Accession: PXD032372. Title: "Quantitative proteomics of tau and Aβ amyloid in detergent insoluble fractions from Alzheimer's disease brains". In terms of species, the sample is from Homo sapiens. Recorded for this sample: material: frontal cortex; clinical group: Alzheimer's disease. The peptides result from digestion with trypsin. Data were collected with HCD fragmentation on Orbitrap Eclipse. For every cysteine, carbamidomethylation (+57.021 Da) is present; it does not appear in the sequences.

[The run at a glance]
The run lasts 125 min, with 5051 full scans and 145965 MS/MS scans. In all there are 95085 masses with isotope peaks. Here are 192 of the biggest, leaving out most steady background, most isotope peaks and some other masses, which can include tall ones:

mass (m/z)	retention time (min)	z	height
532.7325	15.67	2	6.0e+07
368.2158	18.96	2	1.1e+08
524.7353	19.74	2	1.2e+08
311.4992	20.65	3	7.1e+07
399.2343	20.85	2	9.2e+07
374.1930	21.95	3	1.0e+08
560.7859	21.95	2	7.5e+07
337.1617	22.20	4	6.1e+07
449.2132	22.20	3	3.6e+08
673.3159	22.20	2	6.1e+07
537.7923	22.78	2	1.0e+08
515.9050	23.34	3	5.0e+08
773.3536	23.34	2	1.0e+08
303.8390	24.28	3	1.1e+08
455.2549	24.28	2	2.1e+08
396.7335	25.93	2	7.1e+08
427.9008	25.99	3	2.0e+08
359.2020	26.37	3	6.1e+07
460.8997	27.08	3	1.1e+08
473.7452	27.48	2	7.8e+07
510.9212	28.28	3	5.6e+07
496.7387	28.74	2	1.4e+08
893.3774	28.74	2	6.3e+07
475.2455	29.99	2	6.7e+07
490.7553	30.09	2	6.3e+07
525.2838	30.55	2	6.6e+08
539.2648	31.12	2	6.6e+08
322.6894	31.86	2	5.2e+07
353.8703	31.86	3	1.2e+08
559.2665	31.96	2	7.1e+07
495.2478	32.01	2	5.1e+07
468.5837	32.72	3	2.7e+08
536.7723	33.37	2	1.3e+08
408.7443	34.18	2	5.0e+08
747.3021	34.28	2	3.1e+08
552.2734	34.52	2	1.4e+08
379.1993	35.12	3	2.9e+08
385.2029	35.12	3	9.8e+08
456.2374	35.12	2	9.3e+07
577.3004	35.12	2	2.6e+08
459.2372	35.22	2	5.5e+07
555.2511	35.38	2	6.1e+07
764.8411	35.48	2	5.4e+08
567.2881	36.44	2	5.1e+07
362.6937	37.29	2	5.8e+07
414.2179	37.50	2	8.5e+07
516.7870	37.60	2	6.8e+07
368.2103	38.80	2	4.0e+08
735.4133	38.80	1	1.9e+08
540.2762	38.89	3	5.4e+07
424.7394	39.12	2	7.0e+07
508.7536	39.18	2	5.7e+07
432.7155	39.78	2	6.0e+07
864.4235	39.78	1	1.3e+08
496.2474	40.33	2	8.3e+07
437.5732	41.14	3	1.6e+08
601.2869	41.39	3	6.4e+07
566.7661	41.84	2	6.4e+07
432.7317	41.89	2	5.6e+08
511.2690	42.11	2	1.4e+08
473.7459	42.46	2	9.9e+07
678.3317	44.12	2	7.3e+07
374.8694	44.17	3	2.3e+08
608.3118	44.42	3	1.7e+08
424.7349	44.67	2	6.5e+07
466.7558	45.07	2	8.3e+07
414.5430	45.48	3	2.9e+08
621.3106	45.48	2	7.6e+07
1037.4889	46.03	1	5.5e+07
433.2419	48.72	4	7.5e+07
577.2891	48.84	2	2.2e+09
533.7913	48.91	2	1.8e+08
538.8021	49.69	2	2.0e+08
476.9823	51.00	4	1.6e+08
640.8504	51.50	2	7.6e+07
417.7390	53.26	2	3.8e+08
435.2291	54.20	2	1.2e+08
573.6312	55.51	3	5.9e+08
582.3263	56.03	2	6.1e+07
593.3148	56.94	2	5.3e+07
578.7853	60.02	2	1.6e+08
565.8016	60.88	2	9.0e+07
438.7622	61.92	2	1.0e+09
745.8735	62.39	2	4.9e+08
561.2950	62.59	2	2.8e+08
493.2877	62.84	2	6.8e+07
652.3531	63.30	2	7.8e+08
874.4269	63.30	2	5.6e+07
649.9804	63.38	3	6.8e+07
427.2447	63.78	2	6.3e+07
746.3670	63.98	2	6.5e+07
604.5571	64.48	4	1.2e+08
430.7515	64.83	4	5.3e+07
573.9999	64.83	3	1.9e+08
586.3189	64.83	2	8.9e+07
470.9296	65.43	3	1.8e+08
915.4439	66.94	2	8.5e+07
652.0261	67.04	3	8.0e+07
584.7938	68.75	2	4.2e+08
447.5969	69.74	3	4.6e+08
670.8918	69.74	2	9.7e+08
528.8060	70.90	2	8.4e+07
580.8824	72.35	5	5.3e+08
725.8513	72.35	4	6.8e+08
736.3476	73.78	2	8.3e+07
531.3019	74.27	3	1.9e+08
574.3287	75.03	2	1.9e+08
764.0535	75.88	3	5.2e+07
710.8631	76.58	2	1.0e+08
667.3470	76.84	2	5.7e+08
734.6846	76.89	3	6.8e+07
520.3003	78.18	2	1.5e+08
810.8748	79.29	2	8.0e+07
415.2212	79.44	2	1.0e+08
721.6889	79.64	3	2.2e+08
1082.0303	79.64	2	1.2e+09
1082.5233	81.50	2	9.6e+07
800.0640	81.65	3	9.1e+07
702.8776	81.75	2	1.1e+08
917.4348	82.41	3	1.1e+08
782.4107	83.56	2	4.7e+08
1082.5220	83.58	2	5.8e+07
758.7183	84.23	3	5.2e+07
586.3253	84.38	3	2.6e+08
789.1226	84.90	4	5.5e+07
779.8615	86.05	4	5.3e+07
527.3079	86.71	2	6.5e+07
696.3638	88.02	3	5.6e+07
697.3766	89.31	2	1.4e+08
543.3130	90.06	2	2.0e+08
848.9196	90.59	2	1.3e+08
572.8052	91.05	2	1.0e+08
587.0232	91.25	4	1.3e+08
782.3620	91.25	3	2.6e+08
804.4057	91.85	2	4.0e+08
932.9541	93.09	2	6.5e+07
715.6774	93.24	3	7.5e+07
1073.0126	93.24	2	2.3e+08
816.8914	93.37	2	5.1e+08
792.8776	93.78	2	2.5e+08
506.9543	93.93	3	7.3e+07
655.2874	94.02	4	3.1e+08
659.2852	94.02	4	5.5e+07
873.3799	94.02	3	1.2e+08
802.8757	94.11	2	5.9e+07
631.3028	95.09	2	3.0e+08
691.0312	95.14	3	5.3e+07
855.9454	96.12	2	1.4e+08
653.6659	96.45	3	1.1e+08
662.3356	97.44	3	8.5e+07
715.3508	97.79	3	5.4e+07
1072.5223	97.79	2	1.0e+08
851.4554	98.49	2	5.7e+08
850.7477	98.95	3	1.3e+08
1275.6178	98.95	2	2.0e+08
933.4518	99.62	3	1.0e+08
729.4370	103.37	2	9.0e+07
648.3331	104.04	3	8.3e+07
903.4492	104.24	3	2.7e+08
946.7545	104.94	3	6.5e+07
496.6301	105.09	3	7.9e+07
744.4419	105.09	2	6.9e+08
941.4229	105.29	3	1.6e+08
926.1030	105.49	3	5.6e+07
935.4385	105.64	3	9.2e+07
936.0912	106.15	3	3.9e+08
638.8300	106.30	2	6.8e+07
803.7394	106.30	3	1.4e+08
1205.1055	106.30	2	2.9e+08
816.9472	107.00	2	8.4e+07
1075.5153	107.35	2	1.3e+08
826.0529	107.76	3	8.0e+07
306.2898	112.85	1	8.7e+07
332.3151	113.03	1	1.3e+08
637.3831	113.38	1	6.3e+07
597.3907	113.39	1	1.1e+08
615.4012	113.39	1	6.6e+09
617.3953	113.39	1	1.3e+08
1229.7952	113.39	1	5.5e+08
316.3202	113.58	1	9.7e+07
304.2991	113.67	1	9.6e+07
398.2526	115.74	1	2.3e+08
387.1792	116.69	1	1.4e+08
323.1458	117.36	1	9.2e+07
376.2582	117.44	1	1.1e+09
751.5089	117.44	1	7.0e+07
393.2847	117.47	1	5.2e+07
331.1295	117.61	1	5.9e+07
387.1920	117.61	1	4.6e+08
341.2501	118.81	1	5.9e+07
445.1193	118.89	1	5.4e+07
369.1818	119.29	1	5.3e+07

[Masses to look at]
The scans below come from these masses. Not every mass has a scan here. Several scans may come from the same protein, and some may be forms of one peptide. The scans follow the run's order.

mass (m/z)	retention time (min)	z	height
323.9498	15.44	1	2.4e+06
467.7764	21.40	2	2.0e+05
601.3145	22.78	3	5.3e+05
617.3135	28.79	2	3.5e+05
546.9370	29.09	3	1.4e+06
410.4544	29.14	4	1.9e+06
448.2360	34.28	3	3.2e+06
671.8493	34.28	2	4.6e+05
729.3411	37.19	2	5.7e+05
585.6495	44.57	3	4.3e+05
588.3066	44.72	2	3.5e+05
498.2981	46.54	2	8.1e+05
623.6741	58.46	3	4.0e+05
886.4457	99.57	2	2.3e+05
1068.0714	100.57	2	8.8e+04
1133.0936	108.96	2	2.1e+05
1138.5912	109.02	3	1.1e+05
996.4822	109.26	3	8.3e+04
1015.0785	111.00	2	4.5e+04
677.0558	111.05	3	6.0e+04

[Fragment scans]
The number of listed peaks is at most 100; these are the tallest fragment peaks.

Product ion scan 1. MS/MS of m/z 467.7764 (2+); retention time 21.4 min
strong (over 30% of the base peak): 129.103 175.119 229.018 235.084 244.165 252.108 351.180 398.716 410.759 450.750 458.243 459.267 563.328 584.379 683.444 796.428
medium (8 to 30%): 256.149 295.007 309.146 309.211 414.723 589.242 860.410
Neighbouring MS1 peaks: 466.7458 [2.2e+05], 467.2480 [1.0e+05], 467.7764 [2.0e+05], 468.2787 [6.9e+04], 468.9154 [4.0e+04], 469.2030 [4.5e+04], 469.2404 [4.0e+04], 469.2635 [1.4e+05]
Matched peaks:
m/z 244.165: y2 +PK
m/z 584.379: y5 +LVQ
m/z 683.444: y6 +V
m/z 410.759: y7++ +H
m/z 252.108: b2 +NH
m/z 351.180: b3 +V
m/z 563.328: b5 +LV
m/z 129.103: y1-H2O
m/z 235.084: b2-NH3
m/z 459.267: p-NH3++
Leading candidate: NHVLVQPK
How sure: secure, 99%
Source protein: Small G protein signaling modulator 2 (SGSM2, O43147)

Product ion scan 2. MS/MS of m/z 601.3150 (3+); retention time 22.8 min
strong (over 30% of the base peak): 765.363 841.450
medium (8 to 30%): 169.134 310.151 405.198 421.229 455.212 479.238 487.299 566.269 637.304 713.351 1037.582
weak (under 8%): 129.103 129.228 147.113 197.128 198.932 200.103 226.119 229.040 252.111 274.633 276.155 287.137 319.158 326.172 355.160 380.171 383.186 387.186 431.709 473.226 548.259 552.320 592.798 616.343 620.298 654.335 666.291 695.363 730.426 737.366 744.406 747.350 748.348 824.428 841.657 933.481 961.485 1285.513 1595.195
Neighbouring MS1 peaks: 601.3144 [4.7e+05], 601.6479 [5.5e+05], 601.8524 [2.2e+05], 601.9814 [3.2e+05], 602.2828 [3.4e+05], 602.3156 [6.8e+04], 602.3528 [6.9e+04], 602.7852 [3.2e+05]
Matched peaks:
m/z 147.113: y1 +K
m/z 487.299: y4 +PSR
m/z 616.343: y5 +E
m/z 744.406: y6 +Q
m/z 841.450: y7 +P
m/z 421.229: y7++
m/z 1037.582: y9 +PV
m/z 252.111: b2 +HN
m/z 380.171: b3 +Q
m/z 479.238: b4 +V
m/z 566.269: b5 +S
m/z 637.304: b6 +A
m/z 319.158: b6++
m/z 765.363: b7 +Q
m/z 383.186: b7++
m/z 431.709: b8++ +P
m/z 961.485: b9 +V
m/z 129.103: y1-H2O
m/z 824.428: y7-NH3
m/z 548.259: b5-H2O
m/z 274.633: b5-H2O++
m/z 310.151: b6-H2O++
m/z 747.350: b7-H2O
m/z 748.348: b7-NH3
m/z 737.366: a7
m/z 169.134: internal PV-CO
m/z 197.128: internal PV
m/z 200.103: internal AQ
m/z 226.119: internal QP
m/z 287.137: internal SAQ
m/z 355.160: internal PQE
Leading candidate: HNQVSAQPVPQEPSRK
How sure: secure, 99%
Source protein: Catenin delta-2 (CTNND2, Q9UQB3)

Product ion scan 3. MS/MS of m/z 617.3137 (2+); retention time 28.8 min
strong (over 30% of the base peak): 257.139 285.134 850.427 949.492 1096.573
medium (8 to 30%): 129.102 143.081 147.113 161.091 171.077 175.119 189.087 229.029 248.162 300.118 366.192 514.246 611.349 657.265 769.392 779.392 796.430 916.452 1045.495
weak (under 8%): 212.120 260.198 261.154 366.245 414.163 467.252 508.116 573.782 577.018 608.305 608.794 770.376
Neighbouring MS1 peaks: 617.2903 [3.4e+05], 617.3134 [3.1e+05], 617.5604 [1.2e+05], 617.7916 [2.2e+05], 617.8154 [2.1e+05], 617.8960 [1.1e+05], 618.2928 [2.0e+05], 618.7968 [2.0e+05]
Matched peaks:
m/z 175.119: y1 +R
m/z 779.392: y7
m/z 850.427: y8 +A
m/z 949.492: y9 +V
m/z 1096.573: y10 +F
m/z 285.134: b2 +HF
m/z 366.192: b3-H2O
m/z 257.139: a2
m/z 608.305: p-H2O++
m/z 608.794: p-NH3++
m/z 161.091: internal ST-CO
m/z 171.077: internal ST-H2O
m/z 189.087: internal ST
Leading candidate: HFVASSSTIER
How sure: secure, 99%
Source protein: Catenin delta-2 (CTNND2, Q9UQB3)

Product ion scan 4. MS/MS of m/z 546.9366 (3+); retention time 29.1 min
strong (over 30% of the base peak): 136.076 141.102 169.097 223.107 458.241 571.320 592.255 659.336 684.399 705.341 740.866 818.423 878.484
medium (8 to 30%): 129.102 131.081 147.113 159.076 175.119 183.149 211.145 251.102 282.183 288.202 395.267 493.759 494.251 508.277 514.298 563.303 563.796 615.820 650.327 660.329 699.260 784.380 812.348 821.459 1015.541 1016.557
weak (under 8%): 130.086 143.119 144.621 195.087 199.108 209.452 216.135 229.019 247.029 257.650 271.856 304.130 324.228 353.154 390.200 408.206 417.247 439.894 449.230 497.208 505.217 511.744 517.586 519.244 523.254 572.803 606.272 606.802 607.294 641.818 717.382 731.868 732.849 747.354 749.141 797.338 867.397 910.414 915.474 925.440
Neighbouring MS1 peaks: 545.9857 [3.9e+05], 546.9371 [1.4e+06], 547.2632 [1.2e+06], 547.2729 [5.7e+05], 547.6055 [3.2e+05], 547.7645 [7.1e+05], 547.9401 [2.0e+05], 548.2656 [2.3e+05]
Matched peaks:
m/z 175.119: y1 +R
m/z 288.202: y2 +L
m/z 417.247: y3 +E
m/z 514.298: y4 +P
m/z 257.650: y4++
m/z 571.320: y5 +G
m/z 684.399: y6 +L
m/z 821.459: y7 +H
m/z 878.484: y8 +G
m/z 1015.541: y9 +H
m/z 508.277: y9++
m/z 615.820: y11++ +SQ
m/z 659.336: y12++ +S
m/z 439.894: y12+++
m/z 740.866: y13++ +Y
m/z 494.251: y13+++
m/z 784.380: y14++ +S
m/z 523.254: y14+++
m/z 159.076: b2 +AS
m/z 732.849: b14++
m/z 563.303: y10-H2O++
m/z 563.796: y10-NH3++
m/z 650.327: y12-H2O++
m/z 731.868: y13-H2O++
m/z 304.130: b3-H2O
m/z 131.081: a2
m/z 195.087: internal HG
m/z 223.107: internal SY-CO
m/z 251.102: internal SY
m/z 353.154: internal SQH
m/z 136.076: imm. Y
Leading candidate: ASYSSQHGHLGPELR
How sure: secure, 99%
Source protein: Catenin delta-2 (CTNND2, Q9UQB3)

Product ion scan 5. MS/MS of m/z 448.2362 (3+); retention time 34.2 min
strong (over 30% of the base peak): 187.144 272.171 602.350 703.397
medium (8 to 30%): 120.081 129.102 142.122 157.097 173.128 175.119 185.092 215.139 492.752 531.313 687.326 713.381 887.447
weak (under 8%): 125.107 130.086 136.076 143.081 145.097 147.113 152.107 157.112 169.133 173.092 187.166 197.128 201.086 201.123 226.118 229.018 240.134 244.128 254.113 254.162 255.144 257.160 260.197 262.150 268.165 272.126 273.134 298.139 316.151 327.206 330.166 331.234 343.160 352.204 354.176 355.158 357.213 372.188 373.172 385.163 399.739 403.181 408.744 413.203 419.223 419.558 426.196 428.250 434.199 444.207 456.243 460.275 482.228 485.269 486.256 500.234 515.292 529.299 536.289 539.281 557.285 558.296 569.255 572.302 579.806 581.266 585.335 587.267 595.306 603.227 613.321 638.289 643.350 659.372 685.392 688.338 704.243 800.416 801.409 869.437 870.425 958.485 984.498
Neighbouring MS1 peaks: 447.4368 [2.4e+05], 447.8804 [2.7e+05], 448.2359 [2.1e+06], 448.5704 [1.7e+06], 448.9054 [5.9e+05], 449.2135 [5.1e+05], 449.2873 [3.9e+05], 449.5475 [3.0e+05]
Matched peaks:
m/z 175.119: y1 +R
m/z 272.171: y2 +P
m/z 515.292: y4 +KD
m/z 643.350: y5 +Q
m/z 958.485: y8 +DSI
m/z 536.289: y9++ +I
m/z 579.806: y10++ +S
m/z 419.223: y11+++ +P
m/z 185.092: b2 +SP
m/z 272.126: b3 +S
m/z 500.234: b5 +ID
m/z 587.267: b6 +S
m/z 254.162: y2-H2O
m/z 255.144: y2-NH3
m/z 254.113: b3-H2O
m/z 482.228: b5-H2O
m/z 569.255: b6-H2O
m/z 157.097: a2
m/z 244.128: a3
m/z 298.139: internal SID-H2O
m/z 316.151: internal SID
m/z 372.188: internal QKD
m/z 403.181: internal SIDS
m/z 413.203: internal PSID
m/z 444.207: internal DSIQ
m/z 485.269: internal IQKD
m/z 613.321: internal PSIDSI
m/z 419.558: y11+++ isotope
Leading candidate: SPSIDSIQKDPR
How sure: secure, 99%
Source protein: Catenin delta-2 (CTNND2, Q9UQB3) (or a close relative)

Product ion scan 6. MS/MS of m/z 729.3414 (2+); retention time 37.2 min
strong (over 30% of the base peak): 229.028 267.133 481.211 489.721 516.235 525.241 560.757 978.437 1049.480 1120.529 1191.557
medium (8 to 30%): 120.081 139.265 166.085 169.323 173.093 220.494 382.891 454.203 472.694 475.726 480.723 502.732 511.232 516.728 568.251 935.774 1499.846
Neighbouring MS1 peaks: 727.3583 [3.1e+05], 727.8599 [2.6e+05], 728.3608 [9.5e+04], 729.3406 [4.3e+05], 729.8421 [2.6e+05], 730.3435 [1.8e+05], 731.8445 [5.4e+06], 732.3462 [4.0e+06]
Matched peaks:
m/z 166.085: y1 +F
m/z 267.133: y2 +T
m/z 511.232: b5
m/z 568.251: b6 +G
m/z 454.203: b9++ +PQN
m/z 978.437: b10 +A
m/z 489.721: b10++
m/z 1049.480: b11 +A
m/z 525.241: b11++
m/z 1120.529: b12 +A
m/z 560.757: b12++
m/z 1191.557: b13 +A
m/z 480.723: b10-H2O++
m/z 481.211: b10-NH3++
m/z 516.235: b11-H2O++
m/z 516.728: b11-NH3++
m/z 173.093: internal AT
m/z 120.081: imm. F
Leading candidate: TGSQHGPQNAAAATF
How sure: secure, 99%
Source protein: Catenin delta-2 (CTNND2, Q9UQB3)

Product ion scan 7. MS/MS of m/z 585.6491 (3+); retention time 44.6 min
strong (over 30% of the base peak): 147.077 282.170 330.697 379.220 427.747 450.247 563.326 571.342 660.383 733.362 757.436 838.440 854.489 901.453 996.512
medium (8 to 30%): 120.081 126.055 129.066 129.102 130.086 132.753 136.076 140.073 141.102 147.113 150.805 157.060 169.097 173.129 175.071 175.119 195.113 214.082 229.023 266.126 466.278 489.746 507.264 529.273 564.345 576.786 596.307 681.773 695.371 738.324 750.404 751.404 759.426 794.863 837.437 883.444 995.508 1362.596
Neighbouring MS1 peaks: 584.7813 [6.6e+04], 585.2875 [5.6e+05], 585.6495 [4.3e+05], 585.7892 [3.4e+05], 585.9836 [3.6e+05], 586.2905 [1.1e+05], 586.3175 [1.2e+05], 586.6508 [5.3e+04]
Matched peaks:
m/z 175.119: y1 +R
m/z 466.278: y4 +PPP
m/z 563.326: y5 +P
m/z 282.170: y5++
m/z 660.383: y6 +P
m/z 330.697: y6++
m/z 757.436: y7 +P
m/z 379.220: y7++
m/z 854.489: y8 +P
m/z 427.747: y8++
m/z 129.066: b2 +AG
m/z 266.126: b3 +H
m/z 450.247: b5 +LA
m/z 507.264: b6 +G
m/z 733.362: b8 +PE
m/z 901.453: b10 +PA
m/z 883.444: b10-H2O
m/z 141.102: internal PA-CO
m/z 169.097: internal PA
m/z 195.113: internal PP
Leading candidate: AGHLAGPEPAPPPPPPPR
How sure: secure, 99%
Source protein: Catenin delta-2 (CTNND2, Q9UQB3)

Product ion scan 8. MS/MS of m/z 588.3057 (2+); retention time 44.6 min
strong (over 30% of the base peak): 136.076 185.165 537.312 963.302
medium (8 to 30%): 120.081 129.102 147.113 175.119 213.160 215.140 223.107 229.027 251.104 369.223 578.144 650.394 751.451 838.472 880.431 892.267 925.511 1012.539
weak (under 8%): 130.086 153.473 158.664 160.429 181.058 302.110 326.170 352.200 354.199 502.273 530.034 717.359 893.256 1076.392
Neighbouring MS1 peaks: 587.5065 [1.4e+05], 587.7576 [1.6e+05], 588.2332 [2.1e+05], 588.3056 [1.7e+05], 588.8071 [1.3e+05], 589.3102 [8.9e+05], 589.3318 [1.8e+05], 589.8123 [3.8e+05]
Matched peaks:
m/z 175.119: y1 +R
m/z 369.223: y3 +PP
m/z 537.312: y5 +PA
m/z 650.394: y6 +L
m/z 751.451: y7 +T
m/z 838.472: y8 +S
m/z 925.511: y9 +S
m/z 1012.539: y10 +S
m/z 251.104: b2 +YS
m/z 352.200: y3-NH3
m/z 223.107: a2
m/z 215.140: internal TL
m/z 136.076: imm. Y
Leading candidate: YSSSTLPAPPR
How sure: secure, 99%
Source protein: Catenin delta-2 (CTNND2, Q9UQB3)

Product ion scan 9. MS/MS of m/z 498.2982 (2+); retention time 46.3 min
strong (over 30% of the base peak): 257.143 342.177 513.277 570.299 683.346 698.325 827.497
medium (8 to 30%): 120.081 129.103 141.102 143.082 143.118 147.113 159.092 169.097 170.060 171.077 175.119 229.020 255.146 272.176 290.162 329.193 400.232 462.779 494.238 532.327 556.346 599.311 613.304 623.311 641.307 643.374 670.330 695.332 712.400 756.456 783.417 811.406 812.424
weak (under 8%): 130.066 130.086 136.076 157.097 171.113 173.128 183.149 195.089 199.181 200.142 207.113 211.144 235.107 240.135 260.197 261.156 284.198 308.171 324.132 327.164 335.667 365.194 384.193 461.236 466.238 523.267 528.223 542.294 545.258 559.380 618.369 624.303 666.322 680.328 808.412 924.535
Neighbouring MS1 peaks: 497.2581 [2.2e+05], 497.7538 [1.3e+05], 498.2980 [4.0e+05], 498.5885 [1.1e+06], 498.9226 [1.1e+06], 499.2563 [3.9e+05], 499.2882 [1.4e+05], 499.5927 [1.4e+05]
Matched peaks:
m/z 147.113: y1 +K
m/z 260.197: y2 +L
m/z 556.346: y5 +PQA
m/z 643.374: y6 +S
m/z 756.456: y7 +L
m/z 827.497: y8 +A
m/z 462.779: y9++ +P
m/z 169.097: b2 +AP
m/z 240.135: b3 +A
m/z 129.103: y1-H2O
m/z 130.086: y1-NH3
m/z 141.102: a2
Leading candidate: APALSPQALK
How sure: secure, 99%
Source protein: Small G protein signaling modulator 2 (SGSM2, O43147)
Probable second peptide in the scan: AVILGPPGSGK, charge 2, m/z 498.30; its peaks: b2 171.113, b3 284.198, y6 542.294, y7 599.311, y8 712.400

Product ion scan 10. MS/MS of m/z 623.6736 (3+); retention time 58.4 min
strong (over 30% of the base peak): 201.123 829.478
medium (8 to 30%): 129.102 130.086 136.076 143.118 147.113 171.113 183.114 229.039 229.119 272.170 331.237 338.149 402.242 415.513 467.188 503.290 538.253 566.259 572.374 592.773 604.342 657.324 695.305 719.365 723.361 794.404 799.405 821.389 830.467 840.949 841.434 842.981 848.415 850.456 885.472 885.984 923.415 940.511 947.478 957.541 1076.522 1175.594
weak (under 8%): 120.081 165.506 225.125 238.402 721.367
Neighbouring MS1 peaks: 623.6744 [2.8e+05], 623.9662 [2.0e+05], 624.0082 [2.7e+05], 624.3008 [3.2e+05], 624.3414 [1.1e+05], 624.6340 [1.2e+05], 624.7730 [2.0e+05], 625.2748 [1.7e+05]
Matched peaks:
m/z 147.113: y1 +K
m/z 331.237: y3 +AL
m/z 572.374: y5 +LQ
m/z 829.478: y7 +EQ
m/z 957.541: y8 +Q
m/z 885.472: y15++
m/z 171.113: b2 +VA
m/z 799.405: b7
m/z 129.102: y1-H2O
m/z 130.086: y1-NH3
m/z 940.511: y8-NH3
m/z 840.949: y14-H2O++
m/z 841.434: y14-NH3++
m/z 143.118: a2
Leading candidate: VAQEKDQLQEQLQALK
How sure: secure, 99%
Source protein: Nuclear mitotic apparatus protein 1 (NUMA1, Q14980)

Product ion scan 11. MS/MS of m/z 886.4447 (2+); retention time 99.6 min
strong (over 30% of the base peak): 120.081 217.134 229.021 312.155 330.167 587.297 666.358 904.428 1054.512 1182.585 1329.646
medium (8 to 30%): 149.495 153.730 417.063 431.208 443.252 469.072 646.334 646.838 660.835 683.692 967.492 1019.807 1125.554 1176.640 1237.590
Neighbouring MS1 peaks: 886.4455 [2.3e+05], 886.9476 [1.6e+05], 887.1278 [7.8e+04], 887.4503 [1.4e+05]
Matched peaks:
m/z 666.358: y6
m/z 967.492: y9 +SVD
m/z 1054.512: y10 +S
m/z 1125.554: y11 +A
m/z 1182.585: y12 +G
m/z 1329.646: y13 +F
m/z 330.167: b3 +ESI
m/z 443.252: b4 +I
m/z 312.155: b3-H2O
m/z 120.081: imm. F
Leading candidate: ESIIFGASSVDFSLSGR
How sure: probable, 90%
Source protein: Guanine nucleotide-binding protein subunit beta-5 (GNB5, O14775)

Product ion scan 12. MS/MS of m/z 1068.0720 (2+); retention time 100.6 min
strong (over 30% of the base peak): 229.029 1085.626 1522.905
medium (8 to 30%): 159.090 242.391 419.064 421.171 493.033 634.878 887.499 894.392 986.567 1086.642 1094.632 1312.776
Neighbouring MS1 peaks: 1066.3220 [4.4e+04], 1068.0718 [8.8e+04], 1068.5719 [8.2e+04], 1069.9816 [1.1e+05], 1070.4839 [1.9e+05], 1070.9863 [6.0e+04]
Matched peaks:
m/z 887.499: y9
m/z 986.567: y10 +V
m/z 1085.626: y11 +V
m/z 1312.776: y13 +NI
m/z 1522.905: y15 +PI
m/z 421.171: b4-H2O
Leading candidate: SYSTSSPINIVVSSAGLSPIR
How sure: probable, 90%
Source protein: Catenin delta-2 (CTNND2, Q9UQB3)

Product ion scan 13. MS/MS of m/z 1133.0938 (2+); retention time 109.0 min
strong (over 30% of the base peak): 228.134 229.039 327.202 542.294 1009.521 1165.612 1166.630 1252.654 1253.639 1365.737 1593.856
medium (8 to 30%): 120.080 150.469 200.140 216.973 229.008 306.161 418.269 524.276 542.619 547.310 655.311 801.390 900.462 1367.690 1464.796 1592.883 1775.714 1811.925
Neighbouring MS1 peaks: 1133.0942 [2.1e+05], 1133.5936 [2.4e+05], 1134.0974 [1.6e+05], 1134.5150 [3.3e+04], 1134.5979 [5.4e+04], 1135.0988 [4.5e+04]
Matched peaks:
m/z 418.269: y4
m/z 547.310: y5 +E
m/z 1009.521: y9
m/z 1165.612: y11 +GV
m/z 1252.654: y12 +S
m/z 1365.737: y13 +L
m/z 1464.796: y14 +V
m/z 1592.883: y15 +Q
m/z 228.134: b2 +NL
m/z 327.202: b3 +V
m/z 542.294: b5 +QS
m/z 801.390: b7 +MQ
m/z 900.462: b8 +V
m/z 524.276: b5-H2O
m/z 655.311: b6-H2O
m/z 200.140: a2
m/z 120.080: imm. F
Leading candidate: NLVQSMQVLSGVFTDVEASLK
How sure: secure, 99%
Source protein: Tyrosine-protein phosphatase non-receptor type 23 (PTPN23, Q9H3S7)

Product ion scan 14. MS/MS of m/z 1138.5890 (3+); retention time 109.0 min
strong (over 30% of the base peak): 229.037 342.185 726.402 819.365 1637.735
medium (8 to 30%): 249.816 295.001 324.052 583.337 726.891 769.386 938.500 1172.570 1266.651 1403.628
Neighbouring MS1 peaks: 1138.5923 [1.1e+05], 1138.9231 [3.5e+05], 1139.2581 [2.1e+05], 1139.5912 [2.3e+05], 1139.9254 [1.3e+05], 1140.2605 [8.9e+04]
Matched peaks:
m/z 1403.628: y12
m/z 1637.735: y14 +PH
m/z 819.365: y14++
m/z 1266.651: y23++
m/z 342.185: b3 +MPI
m/z 583.337: b5 +IQ
m/z 769.386: b7 +DA
m/z 1172.570: y21-H2O++
Leading candidate: MPIIQDALAVLTNAVIIPHSGWENSPLQDDR
How sure: uncertain, 60%
Source protein: Catenin delta-2 (CTNND2, Q9UQB3), if the peptide is right

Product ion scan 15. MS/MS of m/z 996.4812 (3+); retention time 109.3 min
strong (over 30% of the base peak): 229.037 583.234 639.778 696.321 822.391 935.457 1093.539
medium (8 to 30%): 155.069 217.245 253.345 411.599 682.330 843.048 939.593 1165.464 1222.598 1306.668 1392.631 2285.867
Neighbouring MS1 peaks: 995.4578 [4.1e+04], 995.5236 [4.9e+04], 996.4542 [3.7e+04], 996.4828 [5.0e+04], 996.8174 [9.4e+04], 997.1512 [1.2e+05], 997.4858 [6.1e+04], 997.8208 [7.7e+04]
Matched peaks:
m/z 822.391: y8
m/z 1093.539: y11 +SAL
m/z 1165.464: b10
m/z 583.234: b10++
m/z 639.778: b11++ +L
m/z 696.321: b12++ +L
Leading candidate: M(+15.99)RECDGLTDALLYVIQSALGSSEIDSK
How sure: uncertain, 60%
Source protein: Catenin delta-2 (CTNND2, Q9UQB3), if the peptide is right

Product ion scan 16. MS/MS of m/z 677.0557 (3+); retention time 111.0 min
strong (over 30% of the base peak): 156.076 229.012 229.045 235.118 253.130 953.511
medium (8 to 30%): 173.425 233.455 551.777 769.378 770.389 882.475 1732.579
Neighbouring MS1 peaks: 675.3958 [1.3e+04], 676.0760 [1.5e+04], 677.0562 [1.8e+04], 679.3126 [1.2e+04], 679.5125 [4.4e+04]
Matched peaks:
m/z 156.076: y1 +H
m/z 253.130: y2 +P
m/z 769.378: b7
m/z 882.475: b8 +L
m/z 953.511: b9 +A
m/z 235.118: y2-H2O
Leading candidate: MPIIQDALAVLTNAVIIPH
How sure: probable, 90%
Source protein: Catenin delta-2 (CTNND2, Q9UQB3)

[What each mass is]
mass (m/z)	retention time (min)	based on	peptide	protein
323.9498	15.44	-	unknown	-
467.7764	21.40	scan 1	NHVLVQPK	SGSM2
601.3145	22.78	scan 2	HNQVSAQPVPQEPSRK	CTNND2
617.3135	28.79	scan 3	HFVASSSTIER	CTNND2
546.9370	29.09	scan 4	ASYSSQHGHLGPELR	CTNND2
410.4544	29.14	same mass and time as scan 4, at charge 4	ASYSSQHGHLGPELR	CTNND2
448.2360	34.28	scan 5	SPSIDSIQKDPR	CTNND2 (or a close relative)
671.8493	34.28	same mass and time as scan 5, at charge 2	SPSIDSIQKDPR	CTNND2 (or a close relative)
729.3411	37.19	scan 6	TGSQHGPQNAAAATF	CTNND2
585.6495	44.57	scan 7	AGHLAGPEPAPPPPPPPR	CTNND2
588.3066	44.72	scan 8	YSSSTLPAPPR	CTNND2
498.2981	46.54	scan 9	APALSPQALK	SGSM2
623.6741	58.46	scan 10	VAQEKDQLQEQLQALK	NUMA1
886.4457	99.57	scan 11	ESIIFGASSVDFSLSGR	GNB5
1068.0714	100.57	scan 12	SYSTSSPINIVVSSAGLSPIR	CTNND2
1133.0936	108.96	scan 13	NLVQSMQVLSGVFTDVEASLK	PTPN23
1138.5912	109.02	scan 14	MPIIQDALAVLTNAVIIPHSGWENSPLQDDR (uncertain)	CTNND2, if the peptide is right
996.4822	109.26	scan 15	M(+15.99)RECDGLTDALLYVIQSALGSSEIDSK (uncertain)	CTNND2, if the peptide is right
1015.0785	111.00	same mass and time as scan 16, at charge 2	MPIIQDALAVLTNAVIIPH	CTNND2
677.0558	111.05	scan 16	MPIIQDALAVLTNAVIIPH	CTNND2

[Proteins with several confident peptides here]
- Scans 1 and 9: 2 peptides of Small G protein signaling modulator 2 (SGSM2, O43147). These scans cover residues 119-128 and 263-270 of its 1006 residues.
- Scans 2, 3, 4, 5, 6, 7, 8, 12 and 16: 9 peptides of Catenin delta-2 (CTNND2, Q9UQB3). These scans cover residues 210-227, 254-264, 310-330, 397-411, 472-486, 532-543, 672-690, 1035-1045 and 1137-1152 of its 1225 residues. 1 of the peptides could also come from a close relative. Scans 14 and 15 may belong here too.